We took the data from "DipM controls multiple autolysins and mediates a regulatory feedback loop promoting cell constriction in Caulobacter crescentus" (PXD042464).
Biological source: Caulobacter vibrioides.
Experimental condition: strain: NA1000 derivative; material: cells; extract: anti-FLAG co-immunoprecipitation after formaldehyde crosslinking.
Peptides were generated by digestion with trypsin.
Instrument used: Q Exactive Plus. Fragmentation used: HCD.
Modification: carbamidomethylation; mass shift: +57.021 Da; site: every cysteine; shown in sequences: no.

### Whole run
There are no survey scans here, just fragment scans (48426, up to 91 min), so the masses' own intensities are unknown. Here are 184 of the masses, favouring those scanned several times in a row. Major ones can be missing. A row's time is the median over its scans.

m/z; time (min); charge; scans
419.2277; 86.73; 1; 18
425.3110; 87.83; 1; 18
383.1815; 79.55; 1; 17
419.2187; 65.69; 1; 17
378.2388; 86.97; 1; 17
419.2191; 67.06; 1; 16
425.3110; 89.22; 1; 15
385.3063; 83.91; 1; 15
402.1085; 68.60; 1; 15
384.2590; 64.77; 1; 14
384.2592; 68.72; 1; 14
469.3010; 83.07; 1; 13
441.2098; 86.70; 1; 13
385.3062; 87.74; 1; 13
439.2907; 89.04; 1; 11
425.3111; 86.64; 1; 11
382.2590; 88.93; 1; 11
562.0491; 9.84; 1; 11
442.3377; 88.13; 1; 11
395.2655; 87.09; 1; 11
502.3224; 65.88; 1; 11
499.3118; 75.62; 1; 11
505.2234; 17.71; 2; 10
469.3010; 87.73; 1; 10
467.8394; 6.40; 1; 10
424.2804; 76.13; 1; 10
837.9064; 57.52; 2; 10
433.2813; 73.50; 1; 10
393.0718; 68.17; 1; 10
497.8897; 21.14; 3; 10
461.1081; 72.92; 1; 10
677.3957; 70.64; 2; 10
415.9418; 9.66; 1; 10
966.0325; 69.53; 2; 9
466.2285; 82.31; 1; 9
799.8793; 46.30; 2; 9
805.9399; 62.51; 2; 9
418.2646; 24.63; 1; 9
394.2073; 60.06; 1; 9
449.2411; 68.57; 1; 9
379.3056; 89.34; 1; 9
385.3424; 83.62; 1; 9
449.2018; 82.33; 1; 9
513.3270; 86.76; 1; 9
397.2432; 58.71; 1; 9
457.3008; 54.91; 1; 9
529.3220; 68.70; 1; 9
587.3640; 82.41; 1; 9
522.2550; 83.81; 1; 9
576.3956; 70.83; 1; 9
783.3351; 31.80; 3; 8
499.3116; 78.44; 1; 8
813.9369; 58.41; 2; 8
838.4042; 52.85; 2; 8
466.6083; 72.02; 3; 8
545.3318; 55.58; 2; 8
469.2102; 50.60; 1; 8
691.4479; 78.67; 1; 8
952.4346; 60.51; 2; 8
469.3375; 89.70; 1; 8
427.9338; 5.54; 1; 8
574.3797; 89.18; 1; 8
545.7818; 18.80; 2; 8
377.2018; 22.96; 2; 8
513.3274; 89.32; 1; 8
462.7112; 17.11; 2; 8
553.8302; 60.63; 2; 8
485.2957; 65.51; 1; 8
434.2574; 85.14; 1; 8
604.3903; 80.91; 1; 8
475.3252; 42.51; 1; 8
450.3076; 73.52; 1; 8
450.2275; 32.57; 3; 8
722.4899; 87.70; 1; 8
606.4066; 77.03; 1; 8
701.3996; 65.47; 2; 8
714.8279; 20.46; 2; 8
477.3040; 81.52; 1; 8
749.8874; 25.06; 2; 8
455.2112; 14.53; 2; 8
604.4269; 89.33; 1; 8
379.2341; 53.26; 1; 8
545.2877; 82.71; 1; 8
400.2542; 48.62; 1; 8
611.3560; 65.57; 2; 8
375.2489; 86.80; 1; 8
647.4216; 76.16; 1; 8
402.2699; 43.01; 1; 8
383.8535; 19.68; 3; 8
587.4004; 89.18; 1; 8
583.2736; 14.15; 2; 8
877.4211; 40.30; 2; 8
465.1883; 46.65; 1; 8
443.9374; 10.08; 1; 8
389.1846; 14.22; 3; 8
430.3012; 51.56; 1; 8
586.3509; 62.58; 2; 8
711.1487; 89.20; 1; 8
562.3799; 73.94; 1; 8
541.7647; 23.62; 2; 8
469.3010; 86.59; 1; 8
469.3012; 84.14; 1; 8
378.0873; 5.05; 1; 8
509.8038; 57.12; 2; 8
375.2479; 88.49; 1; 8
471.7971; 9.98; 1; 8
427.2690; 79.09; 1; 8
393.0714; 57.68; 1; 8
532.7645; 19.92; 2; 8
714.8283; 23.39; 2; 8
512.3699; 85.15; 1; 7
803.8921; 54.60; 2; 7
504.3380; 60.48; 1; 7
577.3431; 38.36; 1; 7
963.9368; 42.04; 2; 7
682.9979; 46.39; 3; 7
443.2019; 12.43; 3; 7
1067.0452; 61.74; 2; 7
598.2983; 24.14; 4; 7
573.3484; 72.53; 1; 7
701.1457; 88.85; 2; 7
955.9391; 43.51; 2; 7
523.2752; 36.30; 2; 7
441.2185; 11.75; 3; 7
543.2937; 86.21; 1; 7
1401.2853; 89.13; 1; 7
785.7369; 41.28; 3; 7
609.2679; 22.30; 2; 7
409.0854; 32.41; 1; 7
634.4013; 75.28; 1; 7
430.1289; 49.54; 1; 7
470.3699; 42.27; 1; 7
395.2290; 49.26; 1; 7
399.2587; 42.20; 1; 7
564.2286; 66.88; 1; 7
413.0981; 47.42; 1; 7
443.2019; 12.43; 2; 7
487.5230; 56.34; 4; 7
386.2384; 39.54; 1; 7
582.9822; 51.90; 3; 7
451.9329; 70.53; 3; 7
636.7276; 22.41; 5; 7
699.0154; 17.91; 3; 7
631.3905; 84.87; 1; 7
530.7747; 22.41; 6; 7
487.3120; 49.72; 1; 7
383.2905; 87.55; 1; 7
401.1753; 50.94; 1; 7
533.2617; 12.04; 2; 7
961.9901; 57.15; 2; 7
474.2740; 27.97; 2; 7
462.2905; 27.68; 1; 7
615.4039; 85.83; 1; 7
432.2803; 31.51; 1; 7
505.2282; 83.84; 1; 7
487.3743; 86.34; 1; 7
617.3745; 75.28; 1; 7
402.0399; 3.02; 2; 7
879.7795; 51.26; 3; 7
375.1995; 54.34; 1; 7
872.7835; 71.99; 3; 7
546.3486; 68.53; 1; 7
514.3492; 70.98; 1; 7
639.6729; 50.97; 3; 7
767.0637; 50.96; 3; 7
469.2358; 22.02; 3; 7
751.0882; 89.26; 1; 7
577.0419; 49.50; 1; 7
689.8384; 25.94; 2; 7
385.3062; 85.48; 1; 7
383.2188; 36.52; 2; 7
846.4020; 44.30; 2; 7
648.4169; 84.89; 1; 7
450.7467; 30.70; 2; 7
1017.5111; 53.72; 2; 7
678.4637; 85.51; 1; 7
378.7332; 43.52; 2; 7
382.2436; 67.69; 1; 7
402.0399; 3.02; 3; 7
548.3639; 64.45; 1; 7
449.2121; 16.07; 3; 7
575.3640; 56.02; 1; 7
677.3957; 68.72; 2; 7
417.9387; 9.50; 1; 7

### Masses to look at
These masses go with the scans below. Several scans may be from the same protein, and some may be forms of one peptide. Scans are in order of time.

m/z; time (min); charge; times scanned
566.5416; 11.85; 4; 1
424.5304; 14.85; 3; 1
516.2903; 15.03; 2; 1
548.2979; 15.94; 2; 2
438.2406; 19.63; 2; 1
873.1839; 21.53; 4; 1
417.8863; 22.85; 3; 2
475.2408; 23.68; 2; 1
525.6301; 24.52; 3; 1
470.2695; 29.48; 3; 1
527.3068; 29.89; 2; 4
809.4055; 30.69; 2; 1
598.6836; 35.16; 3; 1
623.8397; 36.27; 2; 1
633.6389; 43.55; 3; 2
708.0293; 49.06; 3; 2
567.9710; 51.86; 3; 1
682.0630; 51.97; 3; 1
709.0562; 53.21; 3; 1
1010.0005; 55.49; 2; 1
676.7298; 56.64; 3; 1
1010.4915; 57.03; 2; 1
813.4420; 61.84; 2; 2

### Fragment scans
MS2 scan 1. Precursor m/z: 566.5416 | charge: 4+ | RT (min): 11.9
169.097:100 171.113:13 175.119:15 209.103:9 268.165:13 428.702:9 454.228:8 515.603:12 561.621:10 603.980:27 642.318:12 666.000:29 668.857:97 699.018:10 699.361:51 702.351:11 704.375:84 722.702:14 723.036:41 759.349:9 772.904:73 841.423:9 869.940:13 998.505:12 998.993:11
Putative IDs: {"PAVADAGHHAPARNPVAEQQAR": 0.99}
From: Chemoreceptor McpA (mcpA, Q00986)
Assignments:
| m/z | ion |
|---|---|
| 169.10 | b2 |
| 171.11 | int AV |
| 175.12 | y1 |
| 209.10 | int HA |
| 268.17 | b3 |
| 428.70 | b9²⁺ |
| 454.23 | b5 |
| 515.60 | y14³⁺ |
| 603.98 | y17³⁺ |
| 642.32 | y18³⁺ |
| 666.00 | y19³⁺ |
| 668.86 | y12²⁺ |
| 699.02 | y20³⁺ |
| 702.35 | y6 |
| 704.38 | y13²⁺ |
| 722.70 | y21³⁺ |
| 772.90 | y14²⁺ |
| 841.42 | y15²⁺ |
| 869.94 | y16²⁺ |
| 998.51 | y19²⁺ |

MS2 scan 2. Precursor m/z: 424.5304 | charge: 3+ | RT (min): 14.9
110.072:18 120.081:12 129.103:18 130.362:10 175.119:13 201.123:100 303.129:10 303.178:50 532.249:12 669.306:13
Putative IDs: {"DLGGLM(ox)HGGDQR": 0.90}
From: Peptidase, M16 family (CCNA_02721, A0A0H3CCX1)
Assignments:
| m/z | ion |
|---|---|
| 110.07 | immonium H |
| 175.12 | y1 |
| 201.12 | a2 |
| 303.18 | y2 |
| 532.25 | y5 |
| 669.31 | y6 |

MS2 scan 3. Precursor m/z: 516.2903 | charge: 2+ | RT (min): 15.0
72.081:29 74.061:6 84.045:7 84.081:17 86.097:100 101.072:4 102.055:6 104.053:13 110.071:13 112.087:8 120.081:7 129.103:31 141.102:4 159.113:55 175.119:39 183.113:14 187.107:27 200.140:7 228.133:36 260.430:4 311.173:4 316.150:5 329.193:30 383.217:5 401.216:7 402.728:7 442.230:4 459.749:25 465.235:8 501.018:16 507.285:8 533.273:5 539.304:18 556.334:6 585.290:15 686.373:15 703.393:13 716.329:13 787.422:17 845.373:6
Putative IDs: {"LNTFARPGR": 0.99}
From: Chemoreceptor McpA (mcpA, Q00986)
Assignments:
| m/z | ion |
|---|---|
| 74.06 | immonium T |
| 86.10 | immonium L/I |
| 112.09 | immonium R-NH3 |
| 120.08 | immonium F |
| 175.12 | y1 |
| 200.14 | a2 |
| 228.13 | b2 |
| 311.17 | b3-H2O |
| 329.19 | y3 |
| 402.73 | y7²⁺ |
| 459.75 | y8²⁺ |
| 507.29 | precursor-H2O²⁺ |
| 539.30 | y5-NH3 |
| 556.33 | y5 |
| 703.39 | b6 |
| 787.42 | y7-NH3 |
Probable co-eluting peptide: SVEMAMAHR, charge 2, m/z 516.24; its peaks: b2 187.11, b3 316.15, y3 383.22, y5 585.29, y6 716.33, y7 845.37

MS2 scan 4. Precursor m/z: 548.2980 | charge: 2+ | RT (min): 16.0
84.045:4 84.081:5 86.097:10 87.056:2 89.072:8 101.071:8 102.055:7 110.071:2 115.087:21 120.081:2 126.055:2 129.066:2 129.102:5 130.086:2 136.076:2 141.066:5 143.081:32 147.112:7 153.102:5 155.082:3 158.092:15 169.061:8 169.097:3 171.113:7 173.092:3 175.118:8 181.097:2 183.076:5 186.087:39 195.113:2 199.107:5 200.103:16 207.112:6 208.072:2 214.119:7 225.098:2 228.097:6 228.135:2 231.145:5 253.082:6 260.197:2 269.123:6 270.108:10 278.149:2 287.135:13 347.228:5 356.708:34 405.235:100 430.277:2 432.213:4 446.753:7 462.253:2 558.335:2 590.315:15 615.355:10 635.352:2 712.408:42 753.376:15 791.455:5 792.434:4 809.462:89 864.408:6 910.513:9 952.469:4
Putative IDs: {"NATPPGQAALR": 0.99}
From: Peptidase, M16 family (CCNA_02721, A0A0H3CCX1)
Assignments:
| m/z | ion |
|---|---|
| 84.05 | immonium Q-NH3 |
| 86.10 | immonium L/I |
| 87.06 | a1 |
| 101.07 | immonium Q |
| 115.09 | int AA-CO |
| 143.08 | int AA |
| 155.08 | int PG |
| 158.09 | a2 |
| 169.06 | b2-NH3 |
| 171.11 | int TP-CO |
| 173.09 | int AT |
| 175.12 | y1 |
| 181.10 | int TP-H2O |
| 186.09 | b2 |
| 195.11 | int PP |
| 199.11 | int TP |
| 200.10 | int QA |
| 269.12 | b3-H2O |
| 270.11 | b3-NH3 |
| 287.14 | b3 |
| 356.71 | y7²⁺ |
| 405.24 | y8²⁺ |
| 430.28 | y4 |
| 446.75 | y9-H2O²⁺ |
| 558.34 | y5 |
| 615.36 | y6 |
| 712.41 | y7 |
| 792.43 | y8-NH3 |
| 809.46 | y8 |
| 910.51 | y9 |

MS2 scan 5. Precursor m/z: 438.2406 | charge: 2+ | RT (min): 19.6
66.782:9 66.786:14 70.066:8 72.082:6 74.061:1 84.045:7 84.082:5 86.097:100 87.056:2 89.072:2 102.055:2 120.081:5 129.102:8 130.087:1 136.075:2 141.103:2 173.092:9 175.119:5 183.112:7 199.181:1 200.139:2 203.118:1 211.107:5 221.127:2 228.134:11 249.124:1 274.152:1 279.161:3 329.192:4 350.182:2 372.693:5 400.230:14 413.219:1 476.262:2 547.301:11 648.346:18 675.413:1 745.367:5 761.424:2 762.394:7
Compared with scan 3, the neutral mass is about 156.10 Da lighter. Recurring here: scan 3's b2. Shifted by that mass: scan 3's y3 to 173.09 (y2 here), y5 to 400.23 (y4 here).
Putative IDs: {"LNTFARPG": 0.99}
From: Chemoreceptor McpA (mcpA, Q00986)
Assignments:
| m/z | ion |
|---|---|
| 70.07 | immonium P |
| 74.06 | immonium T |
| 86.10 | immonium L/I |
| 87.06 | immonium N |
| 120.08 | immonium F |
| 173.09 | y2 |
| 200.14 | a2 |
| 211.11 | b2-NH3 |
| 221.13 | int TF-CO |
| 228.13 | b2 |
| 249.12 | int TF |
| 274.15 | y5²⁺ |
| 329.19 | y3 |
| 372.69 | y7-H2O²⁺ |
| 400.23 | y4 |
| 476.26 | int TFAR |
| 547.30 | y5 |
| 648.35 | y6 |
| 745.37 | y7-NH3 |
| 762.39 | y7 |

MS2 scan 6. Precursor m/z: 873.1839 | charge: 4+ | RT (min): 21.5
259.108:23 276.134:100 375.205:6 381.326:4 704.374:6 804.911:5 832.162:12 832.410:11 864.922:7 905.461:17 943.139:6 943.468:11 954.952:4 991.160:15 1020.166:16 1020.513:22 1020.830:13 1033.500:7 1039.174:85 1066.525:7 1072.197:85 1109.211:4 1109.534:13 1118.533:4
Putative IDs: {"FQVGSGSSSYARPAVADAGHHAPARNPVAEQQAR": 0.60, "something unlisted": 0.40}
From: Chemoreceptor McpA (mcpA, Q00986), if the peptide is right
Assignments:
| m/z | ion |
|---|---|
| 259.11 | b2-NH3 |
| 276.13 | b2 |
| 375.21 | b3 |
| 704.37 | y13²⁺ |
| 905.46 | y17²⁺ |
| 943.14 | y27³⁺ |
| 943.47 | y27³⁺ 13C |
| 991.16 | y29³⁺ |
| 1020.17 | y30³⁺ |
| 1039.17 | y31³⁺ |
| 1072.20 | y32³⁺ |

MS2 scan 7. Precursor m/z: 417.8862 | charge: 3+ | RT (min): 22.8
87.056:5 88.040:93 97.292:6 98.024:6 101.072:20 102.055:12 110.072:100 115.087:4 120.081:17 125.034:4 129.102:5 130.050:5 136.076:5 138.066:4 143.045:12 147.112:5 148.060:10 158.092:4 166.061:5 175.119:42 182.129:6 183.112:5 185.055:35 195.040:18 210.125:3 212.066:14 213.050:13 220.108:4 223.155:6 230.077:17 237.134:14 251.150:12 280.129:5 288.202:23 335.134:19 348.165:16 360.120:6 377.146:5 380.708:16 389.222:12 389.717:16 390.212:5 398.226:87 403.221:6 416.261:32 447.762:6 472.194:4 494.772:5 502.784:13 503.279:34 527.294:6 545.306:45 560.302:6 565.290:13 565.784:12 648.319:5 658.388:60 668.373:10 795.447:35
Putative IDs: {"DNQVHLEQLR": 0.99}
From: Chemoreceptor McpA (mcpA, Q00986)
Assignments:
| m/z | ion |
|---|---|
| 87.06 | immonium N |
| 88.04 | a1 |
| 101.07 | immonium Q |
| 102.06 | immonium E |
| 110.07 | immonium H |
| 158.09 | y1-NH3 |
| 175.12 | y1 |
| 212.07 | b2-H2O |
| 213.05 | b2-NH3 |
| 223.16 | int HL-CO |
| 230.08 | b2 |
| 237.13 | int VH |
| 251.15 | int HL |
| 288.20 | y2 |
| 389.22 | y6-H2O²⁺ |
| 389.72 | y6-NH3²⁺ |
| 398.23 | y6²⁺ |
| 416.26 | y3 |
| 447.76 | y7²⁺ |
| 502.78 | y8-H2O²⁺ |
| 503.28 | y8-NH3²⁺ |
| 527.29 | y4-H2O |
| 545.31 | y4 |
| 560.30 | y9-NH3²⁺ |
| 658.39 | y5 |
| 795.45 | y6 |

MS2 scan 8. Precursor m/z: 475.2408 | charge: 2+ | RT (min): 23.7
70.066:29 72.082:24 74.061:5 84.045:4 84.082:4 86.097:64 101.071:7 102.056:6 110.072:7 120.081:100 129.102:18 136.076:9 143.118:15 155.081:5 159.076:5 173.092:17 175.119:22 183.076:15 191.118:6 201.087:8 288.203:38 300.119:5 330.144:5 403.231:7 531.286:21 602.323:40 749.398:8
Putative IDs: {"EAFAQDLR": 0.99}
From: 5-methylcytosine-specific restriction enzyme MRR (CCNA_00658, A0A0H3C4A5)
Assignments:
| m/z | ion |
|---|---|
| 84.05 | immonium E-H2O |
| 86.10 | immonium L/I |
| 101.07 | immonium Q |
| 102.06 | a1 |
| 120.08 | immonium F |
| 173.09 | a2 |
| 175.12 | y1 |
| 183.08 | b2-H2O |
| 201.09 | b2 |
| 288.20 | y2 |
| 330.14 | b3-H2O |
| 403.23 | y3 |
| 531.29 | y4 |
| 602.32 | y5 |
| 749.40 | y6 |

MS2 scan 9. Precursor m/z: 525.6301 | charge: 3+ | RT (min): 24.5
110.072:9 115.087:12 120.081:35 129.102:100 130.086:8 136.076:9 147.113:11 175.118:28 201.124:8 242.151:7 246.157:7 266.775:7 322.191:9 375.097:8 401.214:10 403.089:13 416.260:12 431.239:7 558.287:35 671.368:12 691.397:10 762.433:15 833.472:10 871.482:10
Putative IDs: {"KSINDIAAATDKLSK": 0.90}
From: Chemoreceptor McpA (mcpA, Q00986)
Assignments:
| m/z | ion |
|---|---|
| 129.10 | y1-H2O |
| 130.09 | y1-NH3 |
| 147.11 | y1 |
| 558.29 | b5 |
| 671.37 | b6 |
| 691.40 | y6 |
| 762.43 | y7 |
| 833.47 | y8 |

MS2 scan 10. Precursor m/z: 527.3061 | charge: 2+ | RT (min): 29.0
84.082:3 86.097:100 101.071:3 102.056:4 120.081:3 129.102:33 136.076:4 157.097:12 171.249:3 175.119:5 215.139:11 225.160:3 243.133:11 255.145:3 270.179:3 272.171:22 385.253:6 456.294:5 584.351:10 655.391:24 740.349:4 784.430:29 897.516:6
Putative IDs: {"GVIEAQALPR": 0.99}
From: Cell division protein FtsX (ftsX, A0A0H3C8Q6)
Assignments:
| m/z | ion |
|---|---|
| 86.10 | immonium L/I |
| 101.07 | immonium Q |
| 102.06 | immonium E |
| 129.10 | a2 |
| 157.10 | b2 |
| 175.12 | y1 |
| 215.14 | int IE-CO |
| 243.13 | int IE |
| 255.15 | y2-NH3 |
| 270.18 | b3 |
| 272.17 | y2 |
| 385.25 | y3 |
| 456.29 | y4 |
| 584.35 | y5 |
| 655.39 | y6 |
| 784.43 | y7 |
| 897.52 | y8 |

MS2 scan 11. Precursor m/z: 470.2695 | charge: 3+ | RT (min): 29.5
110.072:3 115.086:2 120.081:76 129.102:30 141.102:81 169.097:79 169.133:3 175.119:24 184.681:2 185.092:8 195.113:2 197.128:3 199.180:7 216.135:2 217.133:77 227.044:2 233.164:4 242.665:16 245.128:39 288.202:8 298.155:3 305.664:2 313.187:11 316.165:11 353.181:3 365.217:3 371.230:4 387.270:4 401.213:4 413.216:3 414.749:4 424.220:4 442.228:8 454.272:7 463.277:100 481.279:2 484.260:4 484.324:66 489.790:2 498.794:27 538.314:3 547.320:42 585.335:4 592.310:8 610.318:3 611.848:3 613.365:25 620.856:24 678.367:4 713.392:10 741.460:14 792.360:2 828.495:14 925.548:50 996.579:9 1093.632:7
Putative IDs: {"APFPAPSKEPVIR": 0.99}
From: Peptidase, M16 family (CCNA_02721, A0A0H3CCX1)
Assignments:
| m/z | ion |
|---|---|
| 120.08 | immonium F |
| 141.10 | a2 |
| 169.10 | b2 |
| 169.13 | int PV-CO |
| 175.12 | y1 |
| 185.09 | int PS |
| 197.13 | int PV |
| 216.14 | int SK |
| 217.13 | int PF-CO |
| 242.67 | y4²⁺ |
| 245.13 | int PF |
| 288.20 | y2 |
| 298.16 | b3-H2O |
| 313.19 | int PSK |
| 316.17 | b3 |
| 353.18 | int PAPS |
| 365.22 | y10³⁺ |
| 371.23 | y6²⁺ |
| 387.27 | y3 |
| 413.22 | b4 |
| 414.75 | y7²⁺ |
| 442.23 | int PSKE |
| 454.27 | y8-H2O²⁺ |
| 463.28 | y8²⁺ |
| 481.28 | int PAPSK |
| 484.26 | b5 |
| 484.32 | y4 |
| 489.79 | y9-H2O²⁺ |
| 498.79 | y9²⁺ |
| 538.31 | y10-H2O²⁺ |
| 547.32 | y10²⁺ |
| 610.32 | int PAPSKE |
| 611.85 | y11-H2O²⁺ |
| 613.37 | y5 |
| 620.86 | y11²⁺ |
| 741.46 | y6 |
| 828.50 | y7 |
| 925.55 | y8 |
| 996.58 | y9 |
| 1093.63 | y10 |

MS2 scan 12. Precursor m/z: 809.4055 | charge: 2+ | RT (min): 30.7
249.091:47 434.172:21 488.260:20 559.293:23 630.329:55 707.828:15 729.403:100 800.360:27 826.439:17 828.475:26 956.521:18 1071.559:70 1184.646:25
Putative IDs: {"M(ox)TGQLDQVVAAANQR": 0.99}
From: Chemoreceptor McpA (mcpA, Q00986)
Assignments:
| m/z | ion |
|---|---|
| 249.09 | b2 |
| 434.17 | b4 |
| 488.26 | y4 |
| 559.29 | y5 |
| 630.33 | y6 |
| 729.40 | y7 |
| 828.48 | y8 |
| 956.52 | y9 |
| 1071.56 | y10 |
| 1184.65 | y11 |

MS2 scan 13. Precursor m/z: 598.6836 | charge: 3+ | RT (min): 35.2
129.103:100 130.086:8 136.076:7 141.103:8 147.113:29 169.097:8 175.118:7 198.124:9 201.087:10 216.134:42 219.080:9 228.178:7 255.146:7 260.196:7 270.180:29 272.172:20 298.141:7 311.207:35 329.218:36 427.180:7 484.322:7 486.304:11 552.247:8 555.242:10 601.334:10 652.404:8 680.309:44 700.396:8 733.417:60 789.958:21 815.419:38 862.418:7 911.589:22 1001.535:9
Putative IDs: {"SKLPAEEQPKIAELIK": 0.90}
From: Chemoreceptor McpA (mcpA, Q00986)
Assignments:
| m/z | ion |
|---|---|
| 129.10 | y1-H2O |
| 130.09 | y1-NH3 |
| 141.10 | int PA-CO |
| 147.11 | y1 |
| 169.10 | int PA |
| 198.12 | b2-H2O |
| 201.09 | int AE |
| 216.13 | b2 |
| 260.20 | y2 |
| 298.14 | int PAE |
| 311.21 | b3-H2O |
| 329.22 | b3 |
| 427.18 | int PAEE |
| 555.24 | int PAEEQ |
| 652.40 | int PKIAEL |
| 733.42 | y13²⁺ |
| 789.96 | y14²⁺ |
| 911.59 | y8 |

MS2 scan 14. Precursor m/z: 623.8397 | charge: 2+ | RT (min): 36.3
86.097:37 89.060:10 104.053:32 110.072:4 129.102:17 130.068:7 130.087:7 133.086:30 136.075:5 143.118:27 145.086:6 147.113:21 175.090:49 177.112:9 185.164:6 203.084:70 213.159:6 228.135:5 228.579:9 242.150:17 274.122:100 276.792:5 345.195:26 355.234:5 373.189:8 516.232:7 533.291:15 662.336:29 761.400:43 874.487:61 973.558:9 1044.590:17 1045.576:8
Putative IDs: {"MAAVLVETDAVK": 0.99}
From: Chemoreceptor McpA (mcpA, Q00986)
Assignments:
| m/z | ion |
|---|---|
| 86.10 | immonium L/I |
| 104.05 | immonium M |
| 129.10 | y1-H2O |
| 130.09 | y1-NH3 |
| 147.11 | y1 |
| 175.09 | a2 |
| 185.16 | int VL-CO |
| 203.08 | b2 |
| 213.16 | int VL |
| 242.15 | int AAV |
| 274.12 | b3 |
| 345.20 | a4 |
| 355.23 | int AAVL |
| 373.19 | b4 |
| 533.29 | y5 |
| 662.34 | y6 |
| 761.40 | y7 |
| 874.49 | y8 |
| 973.56 | y9 |
| 1044.59 | y10 |

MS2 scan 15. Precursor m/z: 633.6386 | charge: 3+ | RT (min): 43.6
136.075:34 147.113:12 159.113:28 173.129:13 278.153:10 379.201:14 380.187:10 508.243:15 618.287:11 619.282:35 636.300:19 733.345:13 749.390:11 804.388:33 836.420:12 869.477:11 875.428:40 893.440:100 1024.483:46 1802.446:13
Putative IDs: {"LKDDFNAAMGSLQETMK": 0.99}
From: Chemoreceptor McpA (mcpA, Q00986)
Assignments:
| m/z | ion |
|---|---|
| 147.11 | y1 |
| 278.15 | y2 |
| 379.20 | y3 |
| 508.24 | y4 |
| 618.29 | y5-H2O |
| 619.28 | y5-NH3 |
| 636.30 | y5 |
| 733.35 | b6 |
| 749.39 | y6 |
| 804.39 | b7 |
| 836.42 | y7 |
| 875.43 | b8 |
| 893.44 | y8 |
| 1024.48 | y9 |

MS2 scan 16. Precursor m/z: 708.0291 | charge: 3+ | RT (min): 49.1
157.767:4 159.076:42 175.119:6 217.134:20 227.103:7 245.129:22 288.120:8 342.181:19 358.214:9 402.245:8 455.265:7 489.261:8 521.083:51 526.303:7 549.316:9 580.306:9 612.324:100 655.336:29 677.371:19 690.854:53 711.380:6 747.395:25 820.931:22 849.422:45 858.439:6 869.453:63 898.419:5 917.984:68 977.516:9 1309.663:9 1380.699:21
Putative IDs: {"SAEPPFIAGGAFKGDQFGAVR": 0.99}
From: Peptidase, M16 family (CCNA_02721, A0A0H3CCX1)
Assignments:
| m/z | ion |
|---|---|
| 159.08 | b2 |
| 175.12 | y1 |
| 217.13 | int PF-CO |
| 227.10 | int EP |
| 245.13 | int PF |
| 288.12 | b3 |
| 342.18 | int PPF |
| 358.21 | int PFI |
| 402.25 | y4 |
| 455.27 | int PPFI |
| 489.26 | y9²⁺ |
| 526.30 | int PPFIA |
| 549.32 | y5 |
| 612.32 | y18³⁺ |
| 655.34 | y13²⁺ |
| 677.37 | y6 |
| 690.85 | y14²⁺ |
| 747.40 | y15²⁺ |
| 820.93 | y16²⁺ |
| 849.42 | y8 |
| 869.45 | y17²⁺ |
| 917.98 | y18²⁺ |
| 977.52 | y9 |
| 1309.66 | y13 |
| 1380.70 | y14 |

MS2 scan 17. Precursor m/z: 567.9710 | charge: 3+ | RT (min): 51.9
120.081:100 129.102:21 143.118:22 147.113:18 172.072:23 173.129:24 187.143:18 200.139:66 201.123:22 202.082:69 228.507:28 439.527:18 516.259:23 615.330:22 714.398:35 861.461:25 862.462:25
Putative IDs: {"ISNINGELFVVMTHK": 0.90}
From: Chemoreceptor McpA (mcpA, Q00986)
Assignments:
| m/z | ion |
|---|---|
| 120.08 | immonium F |
| 129.10 | y1-H2O |
| 147.11 | y1 |
| 172.07 | int NG |
| 173.13 | a2 |
| 201.12 | b2 |
| 202.08 | int SN |
| 516.26 | y4 |
| 615.33 | y5 |
| 714.40 | y6 |
| 861.46 | y7 |
| 862.46 | y7 13C |

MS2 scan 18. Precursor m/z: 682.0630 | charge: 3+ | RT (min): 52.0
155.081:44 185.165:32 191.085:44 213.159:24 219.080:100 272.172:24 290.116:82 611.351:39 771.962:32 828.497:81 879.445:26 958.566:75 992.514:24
Putative IDs: {"M(ox)AAVLVETDAVKKDLLALK": 0.60, "something unlisted": 0.40}
From: Chemoreceptor McpA (mcpA, Q00986), if the peptide is right
Assignments:
| m/z | ion |
|---|---|
| 155.08 | b2-CH4SO |
| 185.17 | int VL-CO |
| 191.09 | a2 |
| 213.16 | int VL |
| 219.08 | b2 |
| 290.12 | b3 |
| 771.96 | y14²⁺ |
| 828.50 | y15²⁺ |

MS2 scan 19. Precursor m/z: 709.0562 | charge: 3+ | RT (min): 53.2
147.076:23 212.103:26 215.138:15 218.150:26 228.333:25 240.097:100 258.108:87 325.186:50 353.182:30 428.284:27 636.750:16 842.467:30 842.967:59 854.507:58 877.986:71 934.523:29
Putative IDs: {"EQIASASLDDLKAAVANPLAK": 0.90}
From: Peptidase, M16 family (CCNA_02721, A0A0H3CCX1)
Assignments:
| m/z | ion |
|---|---|
| 212.10 | int NP |
| 218.15 | y2 |
| 240.10 | b2-H2O |
| 258.11 | b2 |
| 325.19 | int NPL |
| 353.18 | b3-H2O |
| 428.28 | y4 |
| 842.47 | y17²⁺ |
| 842.97 | y17²⁺ 13C |
| 854.51 | y9 |
| 877.99 | y18²⁺ |
| 934.52 | y19²⁺ |

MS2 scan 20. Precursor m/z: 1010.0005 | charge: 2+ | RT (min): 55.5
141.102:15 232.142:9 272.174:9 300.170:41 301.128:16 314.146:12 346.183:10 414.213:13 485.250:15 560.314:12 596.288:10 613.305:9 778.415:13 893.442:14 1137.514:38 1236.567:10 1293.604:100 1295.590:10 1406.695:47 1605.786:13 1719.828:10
Putative IDs: {"IWNAQLGVEDDAFTLNGR": 0.99}
From: Peptidase, M16 family (CCNA_02721, A0A0H3CCX1)
Assignments:
| m/z | ion |
|---|---|
| 232.14 | y2 |
| 272.17 | a2 |
| 300.17 | b2 |
| 301.13 | int WN |
| 314.15 | int NAQ |
| 346.18 | y3 |
| 414.21 | b3 |
| 485.25 | b4 |
| 560.31 | y5 |
| 596.29 | b5-NH3 |
| 613.31 | b5 |
| 778.42 | y7 |
| 893.44 | y8 |
| 1137.51 | y10 |
| 1293.60 | y12 |
| 1295.59 | b12-NH3 |
| 1406.70 | y13 |
| 1605.79 | y15 |
| 1719.83 | y16 |

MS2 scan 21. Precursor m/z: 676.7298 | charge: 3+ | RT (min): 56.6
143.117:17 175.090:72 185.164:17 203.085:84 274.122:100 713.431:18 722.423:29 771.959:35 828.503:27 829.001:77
Putative IDs: {"MAAVLVETDAVKKDLLALK": 0.90}
From: Chemoreceptor McpA (mcpA, Q00986)
Assignments:
| m/z | ion |
|---|---|
| 175.09 | a2 |
| 203.09 | b2 |
| 274.12 | b3 |
| 722.42 | y13²⁺ |
| 771.96 | y14²⁺ |
| 828.50 | y15²⁺ |

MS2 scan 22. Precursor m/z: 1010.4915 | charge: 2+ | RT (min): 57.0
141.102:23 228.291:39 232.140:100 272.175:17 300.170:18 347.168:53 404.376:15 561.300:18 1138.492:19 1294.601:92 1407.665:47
Relative to scan 20, this peptide measures about 0.98 Da heavier. Shared peaks include that scan's b2 and y2. Moved by the same mass: that scan's y3 to 347.17, y5 to 561.30, y10 to 1138.49, y12 to 1294.60, y13 to 1407.67.
Putative IDs: {"IWNAQLGVEDDAFTLN(deam)GR": 0.90}
From: Peptidase, M16 family (CCNA_02721, A0A0H3CCX1)
Assignments:
| m/z | ion |
|---|---|
| 232.14 | y2 |
| 272.18 | a2 |
| 300.17 | b2 |
| 347.17 | y3 |
| 561.30 | y5 |
| 1138.49 | y10 |
| 1294.60 | y12 |
| 1407.67 | y13 |

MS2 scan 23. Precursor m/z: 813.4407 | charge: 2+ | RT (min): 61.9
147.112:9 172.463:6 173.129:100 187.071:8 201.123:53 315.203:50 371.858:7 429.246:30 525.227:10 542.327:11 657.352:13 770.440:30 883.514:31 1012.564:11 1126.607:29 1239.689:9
Putative IDs: {"SIEGLNEILDINPAK": 0.99}
From: Fructose-1,6-bisphosphatase class 1 (fbp, Q9A8G9)
Assignments:
| m/z | ion |
|---|---|
| 147.11 | y1 |
| 173.13 | a2 |
| 187.07 | int EG |
| 201.12 | b2 |
| 315.20 | y3 |
| 429.25 | y4 |
| 542.33 | y5 |
| 657.35 | y6 |
| 770.44 | y7 |
| 883.51 | y8 |
| 1012.56 | y9 |
| 1126.61 | y10 |
| 1239.69 | y11 |

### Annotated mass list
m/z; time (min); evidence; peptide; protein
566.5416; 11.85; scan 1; PAVADAGHHAPARNPVAEQQAR; mcpA
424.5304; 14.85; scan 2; DLGGLM(ox)HGGDQR; Peptidase, M16 family (A0A0H3CCX1)
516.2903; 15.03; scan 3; LNTFARPGR; mcpA
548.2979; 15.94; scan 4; NATPPGQAALR; Peptidase, M16 family (A0A0H3CCX1)
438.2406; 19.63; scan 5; LNTFARPG; mcpA
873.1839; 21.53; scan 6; FQVGSGSSSYARPAVADAGHHAPARNPVAEQQAR (uncertain); mcpA, if the peptide is right
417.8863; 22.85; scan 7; DNQVHLEQLR; mcpA
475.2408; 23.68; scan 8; EAFAQDLR; 5-methylcytosine-specific restriction enzyme MRR (A0A0H3C4A5)
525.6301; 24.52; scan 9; KSINDIAAATDKLSK; mcpA
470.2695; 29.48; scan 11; APFPAPSKEPVIR; Peptidase, M16 family (A0A0H3CCX1)
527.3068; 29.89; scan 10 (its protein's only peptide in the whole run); GVIEAQALPR; ftsX (rests on one peptide)
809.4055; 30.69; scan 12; M(ox)TGQLDQVVAAANQR; mcpA
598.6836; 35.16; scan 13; SKLPAEEQPKIAELIK; mcpA
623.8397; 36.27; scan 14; MAAVLVETDAVK; mcpA
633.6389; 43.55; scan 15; LKDDFNAAMGSLQETMK; mcpA
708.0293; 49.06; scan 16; SAEPPFIAGGAFKGDQFGAVR; Peptidase, M16 family (A0A0H3CCX1)
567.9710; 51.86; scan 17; ISNINGELFVVMTHK; mcpA
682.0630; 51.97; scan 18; M(ox)AAVLVETDAVKKDLLALK (uncertain); mcpA, if the peptide is right
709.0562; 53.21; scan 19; EQIASASLDDLKAAVANPLAK; Peptidase, M16 family (A0A0H3CCX1)
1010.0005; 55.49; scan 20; IWNAQLGVEDDAFTLNGR; Peptidase, M16 family (A0A0H3CCX1)
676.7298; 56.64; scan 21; MAAVLVETDAVKKDLLALK; mcpA
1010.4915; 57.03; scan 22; IWNAQLGVEDDAFTLN(deam)GR; Peptidase, M16 family (A0A0H3CCX1)
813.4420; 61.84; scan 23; SIEGLNEILDINPAK; fbp

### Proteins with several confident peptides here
- Scans 1, 3, 5, 7, 9, 12, 13, 14, 15, 17 and 21: 11 peptides of Chemoreceptor McpA (mcpA, Q00986). These scans cover residues 65-79, 92-126, 163-177, 220-234, 262-271, 333-349 and 608-638 of its 657 residues. Scans 6 and 18 may belong here too.
- Scans 2, 4, 11, 16, 19, 20 and 22: 6 peptides of Peptidase, M16 family (CCNA_02721, A0A0H3CCX1). These scans cover residues 91-101, 364-384, 629-646, 698-709, 716-736 and 778-790 of its 976 residues.